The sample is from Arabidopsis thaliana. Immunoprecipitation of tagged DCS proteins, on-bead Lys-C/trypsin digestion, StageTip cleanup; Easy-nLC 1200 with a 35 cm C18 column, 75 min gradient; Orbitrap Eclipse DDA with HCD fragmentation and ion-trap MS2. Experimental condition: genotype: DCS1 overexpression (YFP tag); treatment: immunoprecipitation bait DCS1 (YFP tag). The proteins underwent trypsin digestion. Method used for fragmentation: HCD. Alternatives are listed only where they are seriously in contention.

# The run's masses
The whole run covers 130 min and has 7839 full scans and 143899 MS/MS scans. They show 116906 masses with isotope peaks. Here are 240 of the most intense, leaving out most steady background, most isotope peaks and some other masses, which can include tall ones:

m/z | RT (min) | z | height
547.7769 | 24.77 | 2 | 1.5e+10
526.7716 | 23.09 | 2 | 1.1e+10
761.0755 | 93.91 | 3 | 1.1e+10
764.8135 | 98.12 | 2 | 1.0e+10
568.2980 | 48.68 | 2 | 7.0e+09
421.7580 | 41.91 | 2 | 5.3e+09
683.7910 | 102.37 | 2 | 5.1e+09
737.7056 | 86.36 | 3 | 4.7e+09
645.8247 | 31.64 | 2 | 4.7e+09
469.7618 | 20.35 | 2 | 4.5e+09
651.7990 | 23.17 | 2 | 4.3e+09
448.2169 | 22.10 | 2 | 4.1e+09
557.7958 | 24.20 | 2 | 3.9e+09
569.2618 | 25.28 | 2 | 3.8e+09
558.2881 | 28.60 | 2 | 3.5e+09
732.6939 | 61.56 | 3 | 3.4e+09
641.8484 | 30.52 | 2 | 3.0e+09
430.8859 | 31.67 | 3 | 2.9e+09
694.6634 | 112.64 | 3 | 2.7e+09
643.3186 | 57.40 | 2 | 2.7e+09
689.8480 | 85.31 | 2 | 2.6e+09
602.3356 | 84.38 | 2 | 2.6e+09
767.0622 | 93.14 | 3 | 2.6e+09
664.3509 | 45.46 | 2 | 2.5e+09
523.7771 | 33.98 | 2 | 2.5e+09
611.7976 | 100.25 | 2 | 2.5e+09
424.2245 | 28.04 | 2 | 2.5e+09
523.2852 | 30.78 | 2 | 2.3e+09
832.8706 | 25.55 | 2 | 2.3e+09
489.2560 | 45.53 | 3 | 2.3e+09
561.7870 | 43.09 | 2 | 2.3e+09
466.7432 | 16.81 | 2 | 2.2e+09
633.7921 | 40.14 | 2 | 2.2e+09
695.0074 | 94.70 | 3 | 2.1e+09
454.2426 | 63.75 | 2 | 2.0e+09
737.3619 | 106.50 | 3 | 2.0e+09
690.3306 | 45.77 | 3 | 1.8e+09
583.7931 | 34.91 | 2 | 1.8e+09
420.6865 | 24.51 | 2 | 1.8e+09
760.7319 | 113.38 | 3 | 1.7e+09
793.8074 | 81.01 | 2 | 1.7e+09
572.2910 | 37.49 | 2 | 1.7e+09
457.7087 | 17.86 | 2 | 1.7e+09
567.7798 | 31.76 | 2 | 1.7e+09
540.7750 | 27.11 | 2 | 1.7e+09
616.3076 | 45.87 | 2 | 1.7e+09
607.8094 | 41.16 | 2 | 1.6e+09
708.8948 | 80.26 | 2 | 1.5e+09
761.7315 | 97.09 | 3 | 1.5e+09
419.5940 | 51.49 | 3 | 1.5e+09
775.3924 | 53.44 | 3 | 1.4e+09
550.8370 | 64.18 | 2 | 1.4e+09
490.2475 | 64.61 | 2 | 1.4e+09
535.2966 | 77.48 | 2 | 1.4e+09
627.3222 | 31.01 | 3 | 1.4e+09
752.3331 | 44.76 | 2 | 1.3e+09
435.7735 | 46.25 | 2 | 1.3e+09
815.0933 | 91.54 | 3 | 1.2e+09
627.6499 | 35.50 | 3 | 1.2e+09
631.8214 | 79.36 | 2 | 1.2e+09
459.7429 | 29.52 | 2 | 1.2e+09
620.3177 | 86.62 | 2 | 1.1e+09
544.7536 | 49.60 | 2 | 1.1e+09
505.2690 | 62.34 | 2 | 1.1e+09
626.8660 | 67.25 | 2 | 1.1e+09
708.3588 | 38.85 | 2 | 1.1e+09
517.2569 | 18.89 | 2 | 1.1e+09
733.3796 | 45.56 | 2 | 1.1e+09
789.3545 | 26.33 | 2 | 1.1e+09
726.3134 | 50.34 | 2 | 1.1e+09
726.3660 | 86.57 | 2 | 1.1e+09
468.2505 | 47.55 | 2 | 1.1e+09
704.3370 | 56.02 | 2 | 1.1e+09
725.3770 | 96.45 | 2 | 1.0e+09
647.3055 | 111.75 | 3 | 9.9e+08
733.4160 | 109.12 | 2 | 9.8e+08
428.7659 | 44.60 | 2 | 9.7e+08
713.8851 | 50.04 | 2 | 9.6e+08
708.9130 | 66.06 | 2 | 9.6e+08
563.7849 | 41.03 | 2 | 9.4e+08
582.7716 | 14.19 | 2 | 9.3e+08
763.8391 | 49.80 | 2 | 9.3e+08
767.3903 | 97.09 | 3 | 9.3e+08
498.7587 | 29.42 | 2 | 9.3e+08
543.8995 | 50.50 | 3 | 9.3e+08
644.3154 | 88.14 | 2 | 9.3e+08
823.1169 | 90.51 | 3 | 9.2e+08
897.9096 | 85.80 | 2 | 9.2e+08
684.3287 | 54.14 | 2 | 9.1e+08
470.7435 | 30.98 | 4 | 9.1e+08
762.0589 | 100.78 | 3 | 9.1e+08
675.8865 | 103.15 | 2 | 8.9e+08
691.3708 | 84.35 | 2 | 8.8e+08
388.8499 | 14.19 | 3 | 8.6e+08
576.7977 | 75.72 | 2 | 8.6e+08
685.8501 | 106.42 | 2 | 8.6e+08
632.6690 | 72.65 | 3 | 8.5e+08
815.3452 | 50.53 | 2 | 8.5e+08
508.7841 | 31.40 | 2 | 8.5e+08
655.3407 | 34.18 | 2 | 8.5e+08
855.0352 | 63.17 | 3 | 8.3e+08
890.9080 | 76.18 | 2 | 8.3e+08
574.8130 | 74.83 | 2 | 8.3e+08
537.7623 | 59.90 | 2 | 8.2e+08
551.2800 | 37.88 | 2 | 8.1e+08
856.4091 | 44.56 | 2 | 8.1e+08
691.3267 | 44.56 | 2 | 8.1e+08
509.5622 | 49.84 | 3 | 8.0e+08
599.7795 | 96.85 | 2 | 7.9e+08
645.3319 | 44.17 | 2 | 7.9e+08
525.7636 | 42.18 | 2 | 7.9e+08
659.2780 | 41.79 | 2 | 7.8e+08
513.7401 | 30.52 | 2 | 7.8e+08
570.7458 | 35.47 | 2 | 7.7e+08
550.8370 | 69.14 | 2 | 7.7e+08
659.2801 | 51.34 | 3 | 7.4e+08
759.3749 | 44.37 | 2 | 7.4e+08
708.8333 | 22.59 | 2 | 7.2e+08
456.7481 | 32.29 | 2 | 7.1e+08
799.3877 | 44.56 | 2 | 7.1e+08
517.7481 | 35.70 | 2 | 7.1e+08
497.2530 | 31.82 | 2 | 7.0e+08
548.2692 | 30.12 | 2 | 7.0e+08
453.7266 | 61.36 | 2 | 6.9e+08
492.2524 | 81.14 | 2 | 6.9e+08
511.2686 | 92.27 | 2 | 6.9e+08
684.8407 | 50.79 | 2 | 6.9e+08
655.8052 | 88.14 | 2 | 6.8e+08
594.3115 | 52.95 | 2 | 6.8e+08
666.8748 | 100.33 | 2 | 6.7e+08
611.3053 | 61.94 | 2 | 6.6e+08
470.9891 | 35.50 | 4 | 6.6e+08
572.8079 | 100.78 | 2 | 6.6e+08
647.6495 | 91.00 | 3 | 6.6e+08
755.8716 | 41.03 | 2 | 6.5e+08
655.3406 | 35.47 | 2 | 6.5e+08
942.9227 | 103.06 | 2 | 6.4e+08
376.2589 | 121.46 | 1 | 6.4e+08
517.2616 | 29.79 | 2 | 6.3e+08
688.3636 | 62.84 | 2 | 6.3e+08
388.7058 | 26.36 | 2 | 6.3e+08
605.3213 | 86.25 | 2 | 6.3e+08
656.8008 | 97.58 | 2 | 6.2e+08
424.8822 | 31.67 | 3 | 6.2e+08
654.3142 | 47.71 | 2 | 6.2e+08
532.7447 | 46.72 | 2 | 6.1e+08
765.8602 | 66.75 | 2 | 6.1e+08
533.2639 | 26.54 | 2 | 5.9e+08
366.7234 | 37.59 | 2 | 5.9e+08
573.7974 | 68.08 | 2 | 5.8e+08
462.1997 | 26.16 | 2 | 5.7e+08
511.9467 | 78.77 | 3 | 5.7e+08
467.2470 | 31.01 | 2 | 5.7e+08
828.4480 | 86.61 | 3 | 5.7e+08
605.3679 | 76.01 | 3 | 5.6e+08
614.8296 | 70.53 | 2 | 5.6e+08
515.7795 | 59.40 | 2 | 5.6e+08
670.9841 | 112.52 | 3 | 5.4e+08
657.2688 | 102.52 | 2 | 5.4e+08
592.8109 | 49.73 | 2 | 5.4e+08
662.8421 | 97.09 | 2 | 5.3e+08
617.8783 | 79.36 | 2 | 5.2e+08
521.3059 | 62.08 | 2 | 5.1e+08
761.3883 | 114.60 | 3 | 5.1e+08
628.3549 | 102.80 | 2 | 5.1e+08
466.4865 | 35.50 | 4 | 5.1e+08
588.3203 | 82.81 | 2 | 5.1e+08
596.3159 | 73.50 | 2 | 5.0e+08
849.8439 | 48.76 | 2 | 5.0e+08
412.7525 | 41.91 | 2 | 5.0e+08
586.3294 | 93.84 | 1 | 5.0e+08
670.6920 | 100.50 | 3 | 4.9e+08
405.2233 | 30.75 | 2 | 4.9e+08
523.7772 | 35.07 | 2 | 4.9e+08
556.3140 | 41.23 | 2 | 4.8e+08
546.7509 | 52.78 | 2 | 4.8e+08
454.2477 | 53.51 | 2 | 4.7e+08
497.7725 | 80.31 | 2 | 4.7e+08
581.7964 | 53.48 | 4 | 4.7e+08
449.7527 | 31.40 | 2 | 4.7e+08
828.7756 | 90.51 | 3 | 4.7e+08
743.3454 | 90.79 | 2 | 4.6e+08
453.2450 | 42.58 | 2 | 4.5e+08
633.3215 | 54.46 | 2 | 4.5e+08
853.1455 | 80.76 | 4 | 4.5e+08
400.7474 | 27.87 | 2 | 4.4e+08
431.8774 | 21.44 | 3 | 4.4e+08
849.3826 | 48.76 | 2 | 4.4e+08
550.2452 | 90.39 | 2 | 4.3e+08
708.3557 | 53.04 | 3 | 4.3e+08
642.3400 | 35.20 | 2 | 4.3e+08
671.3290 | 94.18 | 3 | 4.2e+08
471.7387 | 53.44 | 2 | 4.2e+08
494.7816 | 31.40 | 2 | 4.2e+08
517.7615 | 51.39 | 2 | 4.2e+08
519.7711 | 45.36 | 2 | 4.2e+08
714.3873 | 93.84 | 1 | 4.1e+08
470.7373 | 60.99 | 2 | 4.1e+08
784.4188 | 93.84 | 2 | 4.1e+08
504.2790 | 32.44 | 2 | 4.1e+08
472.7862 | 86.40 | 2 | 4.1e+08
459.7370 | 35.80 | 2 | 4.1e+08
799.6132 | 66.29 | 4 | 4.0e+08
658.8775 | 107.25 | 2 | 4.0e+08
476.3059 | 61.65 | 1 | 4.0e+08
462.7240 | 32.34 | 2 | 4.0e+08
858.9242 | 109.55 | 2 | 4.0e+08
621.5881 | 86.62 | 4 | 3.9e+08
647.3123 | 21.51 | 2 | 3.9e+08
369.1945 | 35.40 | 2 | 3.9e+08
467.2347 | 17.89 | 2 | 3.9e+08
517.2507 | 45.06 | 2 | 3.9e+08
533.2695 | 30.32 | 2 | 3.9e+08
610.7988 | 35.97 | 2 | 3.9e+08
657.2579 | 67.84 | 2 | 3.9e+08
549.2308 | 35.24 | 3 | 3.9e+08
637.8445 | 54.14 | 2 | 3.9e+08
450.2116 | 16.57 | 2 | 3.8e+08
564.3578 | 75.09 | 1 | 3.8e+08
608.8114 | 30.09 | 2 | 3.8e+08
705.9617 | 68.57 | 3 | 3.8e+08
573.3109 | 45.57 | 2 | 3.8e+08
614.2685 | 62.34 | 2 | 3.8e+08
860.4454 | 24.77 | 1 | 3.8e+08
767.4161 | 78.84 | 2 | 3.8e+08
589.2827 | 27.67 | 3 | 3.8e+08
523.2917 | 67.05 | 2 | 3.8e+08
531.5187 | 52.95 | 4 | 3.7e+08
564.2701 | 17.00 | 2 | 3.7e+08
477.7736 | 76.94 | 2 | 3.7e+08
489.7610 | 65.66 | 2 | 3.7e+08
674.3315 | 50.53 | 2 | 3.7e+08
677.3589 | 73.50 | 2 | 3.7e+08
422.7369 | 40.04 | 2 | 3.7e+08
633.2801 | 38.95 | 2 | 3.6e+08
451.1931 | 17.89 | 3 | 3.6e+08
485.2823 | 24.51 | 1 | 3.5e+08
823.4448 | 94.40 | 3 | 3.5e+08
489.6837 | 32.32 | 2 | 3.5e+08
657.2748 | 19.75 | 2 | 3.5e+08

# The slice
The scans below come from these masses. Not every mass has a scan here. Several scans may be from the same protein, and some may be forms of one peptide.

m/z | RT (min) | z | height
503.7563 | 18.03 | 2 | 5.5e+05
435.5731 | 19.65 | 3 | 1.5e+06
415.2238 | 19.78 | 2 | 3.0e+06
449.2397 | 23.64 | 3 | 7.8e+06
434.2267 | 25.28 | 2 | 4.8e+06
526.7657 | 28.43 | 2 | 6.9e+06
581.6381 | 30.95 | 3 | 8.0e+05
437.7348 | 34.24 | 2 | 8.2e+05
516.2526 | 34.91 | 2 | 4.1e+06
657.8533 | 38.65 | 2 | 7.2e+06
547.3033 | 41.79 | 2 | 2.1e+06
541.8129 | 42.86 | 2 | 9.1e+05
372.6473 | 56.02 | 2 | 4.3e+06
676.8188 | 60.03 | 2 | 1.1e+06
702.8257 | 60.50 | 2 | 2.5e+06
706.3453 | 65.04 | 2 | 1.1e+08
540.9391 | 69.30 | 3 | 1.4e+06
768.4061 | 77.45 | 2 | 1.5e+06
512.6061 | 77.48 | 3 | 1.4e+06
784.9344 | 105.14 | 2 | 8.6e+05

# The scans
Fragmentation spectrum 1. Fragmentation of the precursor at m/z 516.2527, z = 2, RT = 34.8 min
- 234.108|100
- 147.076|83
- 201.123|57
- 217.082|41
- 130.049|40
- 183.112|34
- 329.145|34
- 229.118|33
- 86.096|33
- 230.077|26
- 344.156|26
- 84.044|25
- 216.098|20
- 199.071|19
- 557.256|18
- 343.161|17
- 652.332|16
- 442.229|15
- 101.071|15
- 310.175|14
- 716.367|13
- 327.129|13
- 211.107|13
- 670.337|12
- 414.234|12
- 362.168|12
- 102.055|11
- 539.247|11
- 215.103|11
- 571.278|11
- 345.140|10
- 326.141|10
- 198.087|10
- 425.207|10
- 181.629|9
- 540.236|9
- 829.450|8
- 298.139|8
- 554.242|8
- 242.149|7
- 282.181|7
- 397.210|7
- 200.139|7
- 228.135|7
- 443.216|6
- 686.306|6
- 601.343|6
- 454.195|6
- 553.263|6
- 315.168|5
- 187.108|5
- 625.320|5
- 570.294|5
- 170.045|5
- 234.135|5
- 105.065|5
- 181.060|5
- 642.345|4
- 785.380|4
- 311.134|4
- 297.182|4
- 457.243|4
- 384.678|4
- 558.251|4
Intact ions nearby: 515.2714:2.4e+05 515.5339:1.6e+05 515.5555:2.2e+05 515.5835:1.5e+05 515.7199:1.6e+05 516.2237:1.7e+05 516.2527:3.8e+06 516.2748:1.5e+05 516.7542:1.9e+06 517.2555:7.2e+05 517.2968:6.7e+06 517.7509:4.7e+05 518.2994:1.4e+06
Labelled peaks: 147.076 [y1 +Q] | 234.108 [y2 +S] | 362.168 [y3 +Q] | 229.118 [b2 +EV] | 443.216 [b4 +VD] | 557.256 [b5 +N] | 670.337 [b6 +I] | 130.049 [y1-NH3] | 216.098 [y2-H2O] | 217.082 [y2-NH3] | 344.156 [y3-H2O] | 345.140 [y3-NH3] | 457.243 [y4-H2O] | 571.278 [y5-H2O] | 686.306 [y6-H2O] | 785.380 [y7-H2O] | 211.107 [b2-H2O] | 310.175 [b3-H2O] | 425.207 [b4-H2O] | 539.247 [b5-H2O] | 540.236 [b5-NH3] | 652.332 [b6-H2O] | 102.055 [a1] | 201.123 [a2] | 642.345 [a6] | 187.108 [internal VD-CO] | 200.139 [internal NI-CO] | 215.103 [internal VD] | 228.135 [internal NI] | 230.077 [internal DN] | 242.149 [internal IQ] | 329.145 [internal VDN] | 343.161 [internal DNI] | 442.229 [internal VDNI] | 84.044 [immonium E-H2O] | 86.096 [immonium L/I] | 101.071 [immonium Q]
Interpretation: EVVDNIQSQ - secure

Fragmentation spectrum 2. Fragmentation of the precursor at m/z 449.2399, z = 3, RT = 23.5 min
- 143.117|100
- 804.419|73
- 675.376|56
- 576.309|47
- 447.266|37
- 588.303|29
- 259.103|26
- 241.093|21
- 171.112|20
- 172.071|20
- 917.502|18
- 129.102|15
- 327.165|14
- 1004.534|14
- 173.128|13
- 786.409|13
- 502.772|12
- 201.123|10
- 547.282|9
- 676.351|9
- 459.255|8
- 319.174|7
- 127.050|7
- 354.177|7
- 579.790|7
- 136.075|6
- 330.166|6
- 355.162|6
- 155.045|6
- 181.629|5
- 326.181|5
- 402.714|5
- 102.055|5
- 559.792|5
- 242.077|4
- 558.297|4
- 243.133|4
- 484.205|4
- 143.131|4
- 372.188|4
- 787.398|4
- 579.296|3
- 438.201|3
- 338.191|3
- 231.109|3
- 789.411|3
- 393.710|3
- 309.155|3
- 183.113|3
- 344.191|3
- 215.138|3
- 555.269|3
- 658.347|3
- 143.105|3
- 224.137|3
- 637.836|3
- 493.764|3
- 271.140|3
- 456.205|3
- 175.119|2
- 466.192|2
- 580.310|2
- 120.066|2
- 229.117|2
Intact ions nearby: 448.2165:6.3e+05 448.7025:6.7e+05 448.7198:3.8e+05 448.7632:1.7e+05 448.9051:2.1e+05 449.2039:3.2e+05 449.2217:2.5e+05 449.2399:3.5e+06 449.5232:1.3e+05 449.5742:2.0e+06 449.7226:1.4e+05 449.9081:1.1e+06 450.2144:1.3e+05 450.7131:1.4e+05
Labelled peaks: nothing assigned
Interpretation: not identified

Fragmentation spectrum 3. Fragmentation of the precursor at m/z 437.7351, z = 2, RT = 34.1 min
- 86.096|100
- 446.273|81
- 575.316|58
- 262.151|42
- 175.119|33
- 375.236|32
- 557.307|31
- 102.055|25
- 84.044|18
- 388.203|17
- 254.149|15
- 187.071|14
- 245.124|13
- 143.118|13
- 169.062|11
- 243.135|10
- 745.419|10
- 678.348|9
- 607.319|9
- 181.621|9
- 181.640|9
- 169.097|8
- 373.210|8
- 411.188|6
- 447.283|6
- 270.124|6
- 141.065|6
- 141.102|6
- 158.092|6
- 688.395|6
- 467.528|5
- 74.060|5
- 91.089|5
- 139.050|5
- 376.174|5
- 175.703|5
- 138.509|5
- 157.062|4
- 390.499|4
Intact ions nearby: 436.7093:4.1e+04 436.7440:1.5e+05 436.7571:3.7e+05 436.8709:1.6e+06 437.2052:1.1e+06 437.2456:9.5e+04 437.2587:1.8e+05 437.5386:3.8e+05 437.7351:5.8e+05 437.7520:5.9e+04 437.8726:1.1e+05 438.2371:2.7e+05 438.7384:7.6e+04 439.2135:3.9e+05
Labelled peaks: 175.119 [y1 +R] | 262.151 [y2 +S] | 375.236 [y3 +I] | 446.273 [y4 +A] | 575.316 [y5 +E] | 688.395 [y6 +L] | 745.419 [y7 +G] | 373.210 [y7 2+] | 187.071 [b2 +EG] | 158.092 [y1-NH3] | 245.124 [y2-NH3] | 557.307 [y5-H2O] | 169.062 [b2-H2O] | 411.188 [b4-H2O] | 102.055 [a1] | 243.135 [internal LE] | 84.044 [immonium E-H2O] | 86.096 [immonium L/I]
Interpretation: EGLEAISR - secure

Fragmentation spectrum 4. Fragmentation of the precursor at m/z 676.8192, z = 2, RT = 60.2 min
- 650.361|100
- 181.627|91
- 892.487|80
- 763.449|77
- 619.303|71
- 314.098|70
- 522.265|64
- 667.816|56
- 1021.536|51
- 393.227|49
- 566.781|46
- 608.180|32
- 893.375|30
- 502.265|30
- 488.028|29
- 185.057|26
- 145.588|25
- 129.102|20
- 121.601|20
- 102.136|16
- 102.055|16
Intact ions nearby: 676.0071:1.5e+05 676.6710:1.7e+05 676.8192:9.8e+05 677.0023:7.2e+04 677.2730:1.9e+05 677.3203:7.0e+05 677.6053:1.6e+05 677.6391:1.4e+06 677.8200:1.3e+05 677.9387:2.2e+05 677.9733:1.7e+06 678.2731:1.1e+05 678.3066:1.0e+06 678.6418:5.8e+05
Labelled peaks: 393.227 [y3 +AFR] | 522.265 [y4 +E] | 650.361 [y5 +K] | 763.449 [y6 +L] | 892.487 [y7 +E] | 1021.536 [y8 +E] | 619.303 [y10 2+ +SE] | 502.265 [y8-H2O 2+] | 566.781 [y9-H2O 2+] | 185.057 [b2-H2O] | 314.098 [b3-H2O] | 667.816 [p-H2O 2+] | 102.055 [immonium E]
Interpretation: DSEEELKEAFR - secure

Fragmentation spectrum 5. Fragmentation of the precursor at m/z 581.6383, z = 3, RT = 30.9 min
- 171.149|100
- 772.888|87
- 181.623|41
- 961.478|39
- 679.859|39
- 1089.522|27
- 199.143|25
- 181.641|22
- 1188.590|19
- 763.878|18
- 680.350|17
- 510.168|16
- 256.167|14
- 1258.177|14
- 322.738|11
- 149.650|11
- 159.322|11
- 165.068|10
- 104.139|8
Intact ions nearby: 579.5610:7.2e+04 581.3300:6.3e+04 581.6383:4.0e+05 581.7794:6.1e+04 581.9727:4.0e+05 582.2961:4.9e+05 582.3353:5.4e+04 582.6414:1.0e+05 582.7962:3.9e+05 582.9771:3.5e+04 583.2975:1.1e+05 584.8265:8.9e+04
Labelled peaks: 961.478 [y9] | 1089.522 [y10 +Q] | 1188.590 [y11 +V] | 679.859 [y13 2+ +GL] | 772.888 [y15 2+ +GE] | 199.143 [b2 +VV] | 256.167 [b3 +G] | 763.878 [y15-H2O 2+] | 171.149 [a2]
Interpretation: VVGEGLVQNTGNKDQGK - probable

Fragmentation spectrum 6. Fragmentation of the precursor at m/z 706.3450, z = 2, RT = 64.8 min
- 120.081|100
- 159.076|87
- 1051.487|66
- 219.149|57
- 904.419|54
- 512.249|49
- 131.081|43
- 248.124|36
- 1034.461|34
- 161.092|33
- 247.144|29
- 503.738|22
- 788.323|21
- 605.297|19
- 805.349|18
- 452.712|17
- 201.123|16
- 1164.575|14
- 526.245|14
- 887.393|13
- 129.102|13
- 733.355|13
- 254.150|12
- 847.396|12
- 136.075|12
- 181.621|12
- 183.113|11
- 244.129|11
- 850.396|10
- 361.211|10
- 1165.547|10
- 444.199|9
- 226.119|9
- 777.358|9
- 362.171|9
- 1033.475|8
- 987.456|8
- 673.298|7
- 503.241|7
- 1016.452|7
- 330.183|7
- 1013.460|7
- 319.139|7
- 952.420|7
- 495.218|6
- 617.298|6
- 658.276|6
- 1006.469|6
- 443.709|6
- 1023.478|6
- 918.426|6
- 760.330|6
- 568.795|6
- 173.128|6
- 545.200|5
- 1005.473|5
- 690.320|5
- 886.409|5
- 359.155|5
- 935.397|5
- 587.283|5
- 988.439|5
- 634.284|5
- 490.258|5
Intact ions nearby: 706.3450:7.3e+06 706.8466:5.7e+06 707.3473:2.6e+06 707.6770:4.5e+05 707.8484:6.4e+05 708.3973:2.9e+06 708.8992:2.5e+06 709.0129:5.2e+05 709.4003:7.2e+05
Labelled peaks: 161.092 [y2 +AA] | 248.124 [y3 +S] | 361.211 [y4 +I] | 1165.547 [y11] | 247.144 [b2 +VF] | 362.171 [b3 +D] | 605.297 [b5 +KD] | 733.355 [b6 +Q] | 847.396 [b7 +N] | 904.419 [b8 +G] | 452.712 [b8 2+] | 1051.487 [b9 +F] | 526.245 [b9 2+] | 1164.575 [b10 +I] | 587.283 [b5-H2O] | 886.409 [b8-H2O] | 887.393 [b8-NH3] | 443.709 [b8-H2O 2+] | 444.199 [b8-NH3 2+] | 1033.475 [b9-H2O] | 1034.461 [b9-NH3] | 617.298 [b11-H2O 2+] | 219.149 [a2] | 131.081 [internal SA-CO] | 159.076 [internal SA] | 173.128 [internal IS-CO] | 183.113 [internal IS-H2O] | 201.123 [internal IS] | 244.129 [internal DK] | 319.139 [internal NGF] | 359.155 [internal DKD] | 120.081 [immonium F]
Interpretation: VFDKDQNGFISAA - secure

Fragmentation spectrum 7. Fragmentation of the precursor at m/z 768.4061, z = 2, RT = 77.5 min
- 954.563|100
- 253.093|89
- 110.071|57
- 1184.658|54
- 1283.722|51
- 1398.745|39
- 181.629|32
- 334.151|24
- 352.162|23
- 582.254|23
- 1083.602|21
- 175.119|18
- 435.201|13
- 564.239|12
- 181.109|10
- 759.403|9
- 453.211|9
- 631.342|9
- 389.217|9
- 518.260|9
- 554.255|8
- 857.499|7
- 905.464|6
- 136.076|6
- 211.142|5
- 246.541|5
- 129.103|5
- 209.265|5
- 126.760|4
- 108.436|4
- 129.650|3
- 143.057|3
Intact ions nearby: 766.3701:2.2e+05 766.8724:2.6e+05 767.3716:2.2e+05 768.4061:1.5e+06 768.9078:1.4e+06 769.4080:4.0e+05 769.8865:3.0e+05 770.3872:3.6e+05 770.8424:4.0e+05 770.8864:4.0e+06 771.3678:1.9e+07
Labelled peaks: 175.119 [y1 +R] | 389.217 [y3 +VD] | 518.260 [y4 +E] | 631.342 [y5 +I] | 857.499 [y7 +LL] | 954.563 [y8 +P] | 1083.602 [y9 +E] | 1184.658 [y10 +T] | 1283.722 [y11 +V] | 1398.745 [y12 +D] | 253.093 [b2 +HD] | 352.162 [b3 +V] | 453.211 [b4 +T] | 582.254 [b5 +E] | 905.464 [b8 +PLL] | 334.151 [b3-H2O] | 435.201 [b4-H2O] | 564.239 [b5-H2O] | 554.255 [a5] | 759.403 [p-H2O 2+] | 110.071 [immonium H]
Interpretation: HDVTEPLLIEVDR - secure

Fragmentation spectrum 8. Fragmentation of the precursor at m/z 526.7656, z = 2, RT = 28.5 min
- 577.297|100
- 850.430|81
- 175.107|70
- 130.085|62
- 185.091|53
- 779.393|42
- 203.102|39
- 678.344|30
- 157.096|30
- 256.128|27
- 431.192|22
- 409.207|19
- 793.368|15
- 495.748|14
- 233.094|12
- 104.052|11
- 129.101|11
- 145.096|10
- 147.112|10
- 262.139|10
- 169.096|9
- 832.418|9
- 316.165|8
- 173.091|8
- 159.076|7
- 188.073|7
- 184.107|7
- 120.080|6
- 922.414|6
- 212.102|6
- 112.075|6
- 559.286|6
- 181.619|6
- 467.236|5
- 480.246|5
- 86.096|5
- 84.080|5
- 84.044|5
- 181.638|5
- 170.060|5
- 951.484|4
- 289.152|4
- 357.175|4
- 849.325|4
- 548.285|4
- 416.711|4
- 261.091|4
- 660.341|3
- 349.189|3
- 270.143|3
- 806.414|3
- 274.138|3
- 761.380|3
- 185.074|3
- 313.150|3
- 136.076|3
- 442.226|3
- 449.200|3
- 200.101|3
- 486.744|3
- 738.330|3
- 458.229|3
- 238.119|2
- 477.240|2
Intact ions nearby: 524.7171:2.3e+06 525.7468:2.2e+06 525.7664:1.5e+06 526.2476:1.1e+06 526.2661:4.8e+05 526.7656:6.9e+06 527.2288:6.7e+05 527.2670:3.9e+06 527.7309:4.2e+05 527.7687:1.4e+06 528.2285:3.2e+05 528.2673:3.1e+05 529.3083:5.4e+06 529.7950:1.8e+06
Labelled peaks: 147.112 [y1 +K] | 262.139 [y2 +D] | 409.207 [y3 +F] | 480.246 [y4 +A] | 577.297 [y5 +P] | 289.152 [y5 2+] | 678.344 [y6 +T] | 779.393 [y7 +T] | 850.430 [y8 +A] | 951.484 [y9 +T] | 203.102 [b2 +TT] | 274.138 [b3 +A] | 129.101 [y1-H2O] | 130.085 [y1-NH3] | 559.286 [y5-H2O] | 761.380 [y7-H2O] | 832.418 [y8-H2O] | 416.711 [y8-H2O 2+] | 467.236 [y9-H2O 2+] | 185.091 [b2-H2O] | 256.128 [b3-H2O] | 357.175 [b4-H2O] | 458.229 [b5-H2O] | 175.107 [a2] | 145.096 [internal TA-CO] | 169.096 [internal PA] | 173.091 [internal TA] | 270.143 [internal TPA] | 316.165 [internal PAF] | 431.192 [internal PAFD] | 84.080 [immonium K-NH3] | 120.080 [immonium F]
Interpretation: TTATTPAFDK - secure

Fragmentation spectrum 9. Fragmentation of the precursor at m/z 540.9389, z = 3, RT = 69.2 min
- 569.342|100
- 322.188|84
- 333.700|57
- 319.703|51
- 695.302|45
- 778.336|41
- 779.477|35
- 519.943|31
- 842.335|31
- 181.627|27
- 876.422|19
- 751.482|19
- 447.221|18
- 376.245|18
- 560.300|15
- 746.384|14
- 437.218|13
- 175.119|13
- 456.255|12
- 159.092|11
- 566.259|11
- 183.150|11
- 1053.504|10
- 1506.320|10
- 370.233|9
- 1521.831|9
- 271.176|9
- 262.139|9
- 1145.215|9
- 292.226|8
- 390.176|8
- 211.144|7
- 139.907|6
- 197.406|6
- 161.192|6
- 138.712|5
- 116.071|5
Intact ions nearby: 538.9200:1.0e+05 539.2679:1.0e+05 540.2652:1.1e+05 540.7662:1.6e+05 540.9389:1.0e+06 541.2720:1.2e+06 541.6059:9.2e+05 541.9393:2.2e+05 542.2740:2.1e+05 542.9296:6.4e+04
Labelled peaks: 175.119 [y1 +R] | 322.188 [y2 +F] | 437.218 [y3 +D] | 566.259 [y4 +E] | 695.302 [y5 +E] | 842.335 [y6 +M(+15.99)] | 456.255 [b4] | 569.342 [b5 +L] | 333.700 [b6 2+ +P] | 779.477 [b7 +L] | 778.336 [y6-CH4SO] | 751.482 [a7] | 183.150 [internal LP-CO] | 211.144 [internal LP]
Interpretation: LREGLPLM(+15.99)EEDFR - secure

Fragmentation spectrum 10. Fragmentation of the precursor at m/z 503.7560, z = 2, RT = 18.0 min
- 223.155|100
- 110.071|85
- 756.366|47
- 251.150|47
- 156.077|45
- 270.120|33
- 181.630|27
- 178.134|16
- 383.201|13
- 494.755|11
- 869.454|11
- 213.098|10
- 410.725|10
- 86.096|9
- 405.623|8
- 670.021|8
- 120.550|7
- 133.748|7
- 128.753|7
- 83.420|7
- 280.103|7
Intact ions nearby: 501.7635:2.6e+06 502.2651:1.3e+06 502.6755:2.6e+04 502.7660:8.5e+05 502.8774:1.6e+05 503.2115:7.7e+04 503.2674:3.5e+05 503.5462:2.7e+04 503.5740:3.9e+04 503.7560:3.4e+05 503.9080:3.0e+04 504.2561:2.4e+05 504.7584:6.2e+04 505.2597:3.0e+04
Labelled peaks: 156.077 [y1 +H] | 213.098 [y2 +G] | 270.120 [y3 +G] | 383.201 [y4 +I] | 756.366 [y8] | 869.454 [y9 +I] | 251.150 [b2 +HI] | 223.155 [a2] | 494.755 [p-H2O 2+] | 86.096 [immonium L/I] | 110.071 [immonium H]
Interpretation: HITGTNIGGH - secure

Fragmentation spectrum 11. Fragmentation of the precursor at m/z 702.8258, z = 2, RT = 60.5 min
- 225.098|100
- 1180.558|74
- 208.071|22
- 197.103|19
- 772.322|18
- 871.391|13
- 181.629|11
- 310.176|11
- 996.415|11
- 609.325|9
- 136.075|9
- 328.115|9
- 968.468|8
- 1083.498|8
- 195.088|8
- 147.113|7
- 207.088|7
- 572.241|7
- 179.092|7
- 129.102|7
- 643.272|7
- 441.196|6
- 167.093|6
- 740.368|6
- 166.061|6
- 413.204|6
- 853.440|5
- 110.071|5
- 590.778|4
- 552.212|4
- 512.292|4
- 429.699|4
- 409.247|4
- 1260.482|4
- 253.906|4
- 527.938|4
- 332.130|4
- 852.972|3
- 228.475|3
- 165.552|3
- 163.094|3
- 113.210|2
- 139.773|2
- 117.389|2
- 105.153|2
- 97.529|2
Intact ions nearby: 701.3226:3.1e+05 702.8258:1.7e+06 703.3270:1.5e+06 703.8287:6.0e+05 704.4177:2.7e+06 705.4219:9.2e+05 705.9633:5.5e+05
Labelled peaks: 147.113 [y1 +K] | 310.176 [y2 +Y] | 409.247 [y3 +V] | 609.325 [y5 +AE] | 740.368 [y6 +M] | 853.440 [y7 +I] | 968.468 [y8 +D] | 1083.498 [y9 +D] | 1180.558 [y10 +P] | 590.778 [y10 2+] | 225.098 [b2 +SH] | 552.212 [b5 +PDD] | 996.415 [b9] | 129.102 [y1-H2O] | 207.088 [b2-H2O] | 197.103 [a2] | 328.115 [internal PDD] | 332.130 [internal MAE] | 441.196 [internal PDDI] | 572.241 [internal PDDIM] | 643.272 [internal PDDIMA] | 110.071 [immonium H] | 136.075 [immonium Y]
Interpretation: SHPDDIMAEVYK - secure

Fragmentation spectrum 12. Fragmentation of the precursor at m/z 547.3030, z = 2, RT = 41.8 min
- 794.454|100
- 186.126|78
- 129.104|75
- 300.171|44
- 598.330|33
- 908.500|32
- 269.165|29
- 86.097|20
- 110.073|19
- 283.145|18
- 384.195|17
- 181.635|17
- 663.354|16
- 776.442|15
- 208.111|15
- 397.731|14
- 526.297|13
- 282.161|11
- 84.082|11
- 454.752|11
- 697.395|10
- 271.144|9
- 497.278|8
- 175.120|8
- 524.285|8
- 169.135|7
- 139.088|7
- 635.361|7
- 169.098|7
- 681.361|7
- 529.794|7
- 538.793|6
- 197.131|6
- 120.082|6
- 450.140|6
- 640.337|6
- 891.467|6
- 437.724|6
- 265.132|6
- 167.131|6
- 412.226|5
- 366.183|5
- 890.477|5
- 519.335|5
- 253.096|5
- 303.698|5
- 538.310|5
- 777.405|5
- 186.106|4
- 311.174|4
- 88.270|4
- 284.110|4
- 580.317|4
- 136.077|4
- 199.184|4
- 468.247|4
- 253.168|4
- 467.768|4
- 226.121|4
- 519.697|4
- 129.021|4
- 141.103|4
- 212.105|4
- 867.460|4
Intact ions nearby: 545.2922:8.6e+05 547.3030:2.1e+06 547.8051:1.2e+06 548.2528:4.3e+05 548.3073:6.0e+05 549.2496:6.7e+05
Labelled peaks: 269.165 [y2 +HL] | 384.195 [y3 +D] | 497.278 [y4 +L] | 598.330 [y5 +T] | 697.395 [y6 +V] | 794.454 [y7 +P] | 397.731 [y7 2+] | 908.500 [y8 +N] | 454.752 [y8 2+] | 186.126 [b2 +GK] | 300.171 [b3 +N] | 366.183 [y3-H2O] | 776.442 [y7-H2O] | 890.477 [y8-H2O] | 891.467 [y8-NH3] | 169.098 [b2-NH3] | 282.161 [b3-H2O] | 283.145 [b3-NH3] | 580.317 [b6-NH3] | 538.310 [p-H2O 2+] | 538.793 [p-NH3 2+] | 169.135 [internal PV-CO] | 197.131 [internal PV] | 212.105 [internal NP] | 253.096 [internal DH] | 311.174 [internal NPV] | 412.226 [internal NPVT] | 526.297 [internal PVTLD] | 663.354 [internal PVTLDH] | 84.082 [immonium K-NH3] | 86.097 [immonium L/I] | 110.073 [immonium H]
Interpretation: GKNPVTLDHL - secure

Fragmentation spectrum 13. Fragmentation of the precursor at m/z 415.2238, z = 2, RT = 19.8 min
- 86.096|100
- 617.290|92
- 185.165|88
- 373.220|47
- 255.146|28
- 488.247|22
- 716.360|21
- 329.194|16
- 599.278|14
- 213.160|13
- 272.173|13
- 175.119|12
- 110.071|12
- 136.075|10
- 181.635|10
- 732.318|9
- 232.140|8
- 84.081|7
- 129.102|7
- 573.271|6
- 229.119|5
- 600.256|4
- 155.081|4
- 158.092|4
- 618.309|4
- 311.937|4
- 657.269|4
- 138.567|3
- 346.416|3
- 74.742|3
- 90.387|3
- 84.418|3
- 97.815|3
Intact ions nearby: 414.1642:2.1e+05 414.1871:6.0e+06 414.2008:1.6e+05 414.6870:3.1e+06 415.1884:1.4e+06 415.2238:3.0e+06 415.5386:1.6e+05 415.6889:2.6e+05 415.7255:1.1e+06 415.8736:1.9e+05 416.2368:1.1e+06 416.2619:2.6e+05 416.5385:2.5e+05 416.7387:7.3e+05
Labelled peaks: 175.119 [y1 +R] | 272.173 [y2 +P] | 373.220 [y3 +T] | 488.247 [y4 +D] | 617.290 [y5 +E] | 716.360 [y6 +V] | 213.160 [b2 +LV] | 158.092 [y1-NH3] | 255.146 [y2-NH3] | 599.278 [y5-H2O] | 185.165 [a2] | 229.119 [internal VE] | 86.096 [immonium L/I]
Interpretation: LVEDTPR - secure

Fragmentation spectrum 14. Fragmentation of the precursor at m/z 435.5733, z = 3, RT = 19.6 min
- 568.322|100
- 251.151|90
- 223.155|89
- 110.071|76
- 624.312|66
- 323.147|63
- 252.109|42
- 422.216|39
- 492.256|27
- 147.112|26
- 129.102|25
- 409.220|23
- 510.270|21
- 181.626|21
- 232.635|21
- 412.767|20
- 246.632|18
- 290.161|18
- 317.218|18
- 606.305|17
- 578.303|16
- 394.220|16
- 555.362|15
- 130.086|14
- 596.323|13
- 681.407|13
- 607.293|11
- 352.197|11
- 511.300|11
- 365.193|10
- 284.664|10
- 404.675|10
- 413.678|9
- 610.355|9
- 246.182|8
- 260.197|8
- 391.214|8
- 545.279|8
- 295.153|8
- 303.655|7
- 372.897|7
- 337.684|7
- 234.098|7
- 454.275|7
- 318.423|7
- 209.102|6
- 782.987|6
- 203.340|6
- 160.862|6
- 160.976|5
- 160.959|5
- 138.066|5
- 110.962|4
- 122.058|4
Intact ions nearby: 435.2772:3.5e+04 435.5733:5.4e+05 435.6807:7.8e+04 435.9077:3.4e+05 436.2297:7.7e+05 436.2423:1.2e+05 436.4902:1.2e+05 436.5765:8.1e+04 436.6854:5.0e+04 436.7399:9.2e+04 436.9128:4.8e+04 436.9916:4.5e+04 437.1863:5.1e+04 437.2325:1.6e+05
Relative to scan 10, the neutral mass is about 298.20 Da heavier. Recurring here: scan 10's b2. Moved by the same mass: that scan's y1 to 454.275 (y4 here), y2 to 511.300 (y5 here), y3 to 568.322 (y6 here), y4 to 681.407 (y7 here).
Labelled peaks: 147.112 [y1 +K] | 246.182 [y2 +V] | 317.218 [y3 +A] | 454.275 [y4 +H] | 511.300 [y5 +G] | 568.322 [y6 +G] | 284.664 [y6 2+] | 681.407 [y7 +I] | 251.151 [b2 +HI] | 352.197 [b3 +T] | 409.220 [b4 +G] | 510.270 [b5 +T] | 624.312 [b6 +N] | 129.102 [y1-H2O] | 130.086 [y1-NH3] | 391.214 [b4-H2O] | 492.256 [b5-H2O] | 246.632 [b5-H2O 2+] | 606.305 [b6-H2O] | 303.655 [b6-H2O 2+] | 223.155 [a2] | 209.102 [internal HA] | 252.109 [internal GGH] | 323.147 [internal GGHA] | 365.193 [internal IGGH] | 110.071 [immonium H]
Interpretation: HITGTNIGGHAVK - secure

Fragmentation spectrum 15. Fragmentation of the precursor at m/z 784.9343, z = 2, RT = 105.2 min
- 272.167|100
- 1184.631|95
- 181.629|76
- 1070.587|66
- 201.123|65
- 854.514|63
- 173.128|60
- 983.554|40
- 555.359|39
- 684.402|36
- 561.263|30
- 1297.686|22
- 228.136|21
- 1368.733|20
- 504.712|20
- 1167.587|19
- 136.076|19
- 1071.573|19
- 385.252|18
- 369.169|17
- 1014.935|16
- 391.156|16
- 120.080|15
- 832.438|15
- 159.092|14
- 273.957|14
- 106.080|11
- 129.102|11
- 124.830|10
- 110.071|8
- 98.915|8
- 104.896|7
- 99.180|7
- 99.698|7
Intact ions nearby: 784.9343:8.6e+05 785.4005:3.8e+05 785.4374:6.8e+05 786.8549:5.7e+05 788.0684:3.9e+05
Labelled peaks: 272.167 [y2 +PR] | 555.359 [y5 +GLI] | 684.402 [y6 +E] | 854.514 [y8 +GL] | 983.554 [y9 +E] | 1070.587 [y10 +S] | 1368.733 [y13 +ALN] | 201.123 [b2 +SL] | 385.252 [b4 +AL] | 1184.631 [b12] | 1297.686 [b13 +I] | 1167.587 [b12-NH3] | 173.128 [a2] | 228.136 [internal LN]
Interpretation: SLALNSEGLEGLIPR - secure

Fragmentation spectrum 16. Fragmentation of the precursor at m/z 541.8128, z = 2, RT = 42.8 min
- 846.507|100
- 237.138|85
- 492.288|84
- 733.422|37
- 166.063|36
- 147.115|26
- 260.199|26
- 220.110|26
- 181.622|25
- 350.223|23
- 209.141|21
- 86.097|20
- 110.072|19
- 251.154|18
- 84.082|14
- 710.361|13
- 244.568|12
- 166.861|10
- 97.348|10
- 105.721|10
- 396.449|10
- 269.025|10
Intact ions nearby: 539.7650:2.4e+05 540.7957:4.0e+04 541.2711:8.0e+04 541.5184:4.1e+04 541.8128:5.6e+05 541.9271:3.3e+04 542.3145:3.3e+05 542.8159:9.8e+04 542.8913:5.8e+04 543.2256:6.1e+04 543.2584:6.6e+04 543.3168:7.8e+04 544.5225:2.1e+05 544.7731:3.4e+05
Labelled peaks: 147.115 [y1 +K] | 260.199 [y2 +L] | 733.422 [y7] | 846.507 [y8 +L] | 492.288 [y9 2+ +H] | 237.138 [b2 +VH] | 350.223 [b3 +L] | 710.361 [b7] | 209.141 [a2] | 251.154 [internal HL] | 84.082 [immonium K-NH3] | 86.097 [immonium L/I] | 110.072 [immonium H]
Interpretation: VHLSDGTILK - secure

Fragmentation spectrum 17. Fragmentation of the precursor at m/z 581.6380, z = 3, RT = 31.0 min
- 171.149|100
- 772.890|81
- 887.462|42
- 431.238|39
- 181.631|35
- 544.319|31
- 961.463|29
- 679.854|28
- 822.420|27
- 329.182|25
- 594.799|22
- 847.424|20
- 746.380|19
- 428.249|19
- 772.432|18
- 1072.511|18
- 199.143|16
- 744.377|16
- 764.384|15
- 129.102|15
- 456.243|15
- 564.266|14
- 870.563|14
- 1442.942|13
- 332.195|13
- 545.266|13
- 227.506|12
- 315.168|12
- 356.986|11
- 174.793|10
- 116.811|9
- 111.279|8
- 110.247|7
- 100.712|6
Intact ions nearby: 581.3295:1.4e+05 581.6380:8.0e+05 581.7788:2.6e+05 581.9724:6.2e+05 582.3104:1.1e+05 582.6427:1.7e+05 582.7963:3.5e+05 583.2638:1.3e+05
The same precursor as scan 5 and at about the same time. Recurring here: that scan's b2, y9, y13 2+ and y15 2+.
Labelled peaks: 332.195 [y3 +QGK] | 746.380 [y7] | 847.424 [y8 +T] | 961.463 [y9 +N] | 545.266 [y10 2+ +Q] | 594.799 [y11 2+ +V] | 679.854 [y13 2+ +GL] | 744.377 [y14 2+ +E] | 772.890 [y15 2+ +G] | 822.420 [y16 2+ +V] | 199.143 [b2 +VV] | 129.102 [y1-H2O] | 315.168 [y3-NH3] | 1072.511 [y10-NH3] | 764.384 [y15-NH3 2+] | 171.149 [a2]
Interpretation: VVGEGLVQNTGNKDQGK - secure

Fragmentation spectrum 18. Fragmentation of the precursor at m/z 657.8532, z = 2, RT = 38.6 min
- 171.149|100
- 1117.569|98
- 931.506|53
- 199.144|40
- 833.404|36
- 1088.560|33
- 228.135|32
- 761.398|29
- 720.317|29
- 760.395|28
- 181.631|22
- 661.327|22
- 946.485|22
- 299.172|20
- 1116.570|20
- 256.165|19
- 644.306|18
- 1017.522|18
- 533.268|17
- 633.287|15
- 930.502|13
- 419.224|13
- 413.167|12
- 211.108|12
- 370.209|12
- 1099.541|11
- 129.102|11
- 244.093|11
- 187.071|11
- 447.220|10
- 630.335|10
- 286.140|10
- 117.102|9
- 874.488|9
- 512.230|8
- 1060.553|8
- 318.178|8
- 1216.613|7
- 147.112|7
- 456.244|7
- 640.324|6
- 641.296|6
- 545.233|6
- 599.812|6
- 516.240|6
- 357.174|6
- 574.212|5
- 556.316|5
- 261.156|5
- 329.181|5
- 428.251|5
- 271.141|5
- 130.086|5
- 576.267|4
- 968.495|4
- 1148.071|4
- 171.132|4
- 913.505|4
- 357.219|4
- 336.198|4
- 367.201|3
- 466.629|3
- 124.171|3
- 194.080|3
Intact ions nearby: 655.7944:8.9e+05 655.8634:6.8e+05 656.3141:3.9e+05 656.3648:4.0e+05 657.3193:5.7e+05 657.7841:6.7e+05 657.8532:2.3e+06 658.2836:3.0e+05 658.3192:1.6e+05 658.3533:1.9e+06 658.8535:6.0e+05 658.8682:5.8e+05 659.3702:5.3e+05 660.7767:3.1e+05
Compared with scan 17, this peptide measures about 428.20 Da lighter. Shared peaks include that scan's b2. Shifted by that mass: scan 17's y7 to 318.178 (y3 here), y8 to 419.224 (y4 here), y9 to 533.268 (y5 here).
Labelled peaks: 147.112 [y1 +K] | 261.156 [y2 +N] | 318.178 [y3 +G] | 419.224 [y4 +T] | 533.268 [y5 +N] | 661.327 [y6 +Q] | 760.395 [y7 +V] | 930.502 [y9 +GL] | 1116.570 [y11 +GE] | 199.144 [b2 +VV] | 256.165 [b3 +G] | 129.102 [y1-H2O] | 130.086 [y1-NH3] | 516.240 [y5-NH3] | 644.306 [y6-NH3] | 1099.541 [y11-NH3] | 599.812 [y12-NH3 2+] | 367.201 [b4-H2O] | 171.149 [a2] | 244.093 [internal GEG] | 286.140 [internal VGE] | 357.174 [internal GEGL]
Interpretation: VVGEGLVQNTGNK - secure

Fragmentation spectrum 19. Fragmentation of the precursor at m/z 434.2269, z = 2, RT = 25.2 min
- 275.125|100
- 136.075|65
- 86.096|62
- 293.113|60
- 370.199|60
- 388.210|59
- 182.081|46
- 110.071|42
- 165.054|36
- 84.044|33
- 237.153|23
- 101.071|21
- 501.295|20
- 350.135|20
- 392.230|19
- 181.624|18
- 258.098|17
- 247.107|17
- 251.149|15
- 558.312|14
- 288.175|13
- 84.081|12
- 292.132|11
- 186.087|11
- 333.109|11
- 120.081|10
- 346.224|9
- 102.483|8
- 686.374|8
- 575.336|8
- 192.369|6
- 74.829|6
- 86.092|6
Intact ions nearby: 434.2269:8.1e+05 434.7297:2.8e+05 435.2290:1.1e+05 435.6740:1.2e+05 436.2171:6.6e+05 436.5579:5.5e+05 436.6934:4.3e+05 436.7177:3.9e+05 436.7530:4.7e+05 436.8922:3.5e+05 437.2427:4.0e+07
Labelled peaks: 182.081 [y1 +Y] | 275.125 [b2 +HH] | 388.210 [b3 +I] | 501.295 [b4 +I] | 251.149 [b4 2+] | 558.312 [b5 +G] | 686.374 [b6 +Q] | 292.132 [y2-H2O] | 293.113 [y2-NH3] | 350.135 [y3-NH3] | 370.199 [b3-H2O] | 186.087 [internal GQ] | 84.044 [immonium Q-NH3] | 86.096 [immonium L/I] | 101.071 [immonium Q] | 110.071 [immonium H] | 136.075 [immonium Y]
Interpretation: HHIIGQY - secure

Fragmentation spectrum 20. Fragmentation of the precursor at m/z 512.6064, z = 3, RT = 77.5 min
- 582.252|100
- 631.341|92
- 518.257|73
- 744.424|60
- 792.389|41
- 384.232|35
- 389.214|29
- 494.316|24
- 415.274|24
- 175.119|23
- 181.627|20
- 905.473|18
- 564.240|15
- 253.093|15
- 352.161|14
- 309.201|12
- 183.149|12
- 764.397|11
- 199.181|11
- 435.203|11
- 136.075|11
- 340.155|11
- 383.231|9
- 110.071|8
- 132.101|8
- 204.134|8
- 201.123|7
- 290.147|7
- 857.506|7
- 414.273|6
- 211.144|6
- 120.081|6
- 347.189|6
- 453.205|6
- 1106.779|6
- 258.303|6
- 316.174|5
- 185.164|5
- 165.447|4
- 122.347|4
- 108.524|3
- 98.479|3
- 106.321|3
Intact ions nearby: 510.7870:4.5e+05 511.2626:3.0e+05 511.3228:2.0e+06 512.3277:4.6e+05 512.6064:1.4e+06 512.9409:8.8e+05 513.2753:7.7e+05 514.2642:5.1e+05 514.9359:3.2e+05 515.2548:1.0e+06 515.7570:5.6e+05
Same neutral mass as scan 7, in a different charge state and at about the same time. The peaks in common include scan 7's b4, b5, b8, y1, y3, y4, y5 and y7.
Labelled peaks: 175.119 [y1 +R] | 290.147 [y2 +D] | 389.214 [y3 +V] | 518.257 [y4 +E] | 631.341 [y5 +I] | 316.174 [y5 2+] | 744.424 [y6 +L] | 857.506 [y7 +L] | 253.093 [b2 +HD] | 352.161 [b3 +V] | 453.205 [b4 +T] | 582.252 [b5 +E] | 340.155 [b6 2+ +P] | 792.389 [b7 +L] | 905.473 [b8 +L] | 564.240 [b5-H2O] | 764.397 [a7] | 183.149 [internal PL-CO] | 201.123 [internal VT] | 211.144 [internal PL] | 110.071 [immonium H]
Interpretation: HDVTEPLLIEVDR - secure

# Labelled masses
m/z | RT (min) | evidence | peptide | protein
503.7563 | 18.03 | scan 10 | HITGTNIGGH | CATHB2
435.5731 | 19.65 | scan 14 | HITGTNIGGHAVK | CATHB2
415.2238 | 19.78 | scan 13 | LVEDTPR | SMD1B (or a close relative)
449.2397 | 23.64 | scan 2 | unassigned | -
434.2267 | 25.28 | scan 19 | HHIIGQY | At3g12260
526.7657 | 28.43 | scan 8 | TTATTPAFDK | Tubulin alpha-6 chain (A0A654EH35)
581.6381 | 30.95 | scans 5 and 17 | VVGEGLVQNTGNKDQGK | At3g12260
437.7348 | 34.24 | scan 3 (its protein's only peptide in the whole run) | EGLEAISR | hypothetical protein (A0A7G2EIF1) (rests on one peptide)
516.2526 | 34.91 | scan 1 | EVVDNIQSQ | VHA-C
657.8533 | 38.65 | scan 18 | VVGEGLVQNTGNK | At3g12260
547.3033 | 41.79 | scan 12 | GKNPVTLDHL | SMD1B (or a close relative)
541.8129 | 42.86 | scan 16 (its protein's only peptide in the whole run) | VHLSDGTILK | MO2 (or a close relative) (rests on one peptide)
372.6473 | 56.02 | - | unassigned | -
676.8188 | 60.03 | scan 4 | DSEEELKEAFR | CAM1 (or a close relative)
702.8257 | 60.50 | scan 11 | SHPDDIMAEVYK | CATHB2
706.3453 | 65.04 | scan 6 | VFDKDQNGFISAA | CAM1 (or a close relative)
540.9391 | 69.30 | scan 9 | LREGLPLM(+15.99)EEDFR | UXS3 (or a close relative)
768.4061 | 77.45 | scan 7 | HDVTEPLLIEVDR | UXS3
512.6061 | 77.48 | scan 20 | HDVTEPLLIEVDR | UXS3
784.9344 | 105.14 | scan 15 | SLALNSEGLEGLIPR | Tubulin alpha-6 chain (A0A654EH35)

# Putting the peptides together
- Scans 4 and 6: 2 peptides of Calmodulin-1 (CAM1, P0DH95). These scans cover residues 81-104 of its 149 residues. Each could also come from a close relative.
- Scans 5, 17, 18 and 19: 3 peptides of NADH dehydrogenase [ubiquinone] 1 alpha subcomplex subunit 6 (At3g12260, Q9LHI0). These scans cover residues 97-120 of its 133 residues.
- Scans 7, 9 and 20: 2 peptides of UDP-glucuronic acid decarboxylase 3 (UXS3, Q9FIE8). These scans cover residues 85-97 and 322-334 of its 342 residues. 1 of the peptides could also come from a close relative.
- Scans 8 and 15: 2 peptides of Tubulin alpha-6 chain (AN1_LOCUS4120, A0A654EH35). These scans cover residues 106-115 and 124-138 of its 209 residues.
- Scans 10, 11 and 14: 3 peptides of Cathepsin B-like protease 2 (CATHB2, Q93VC9). These scans cover residues 245-256 and 280-292 of its 362 residues.
- Scans 12 and 13: 2 peptides of Small nuclear ribonucleoprotein SmD1b (SMD1B, Q9SY09). These scans cover residues 49-58 and 80-86 of its 116 residues. Each could also come from a close relative.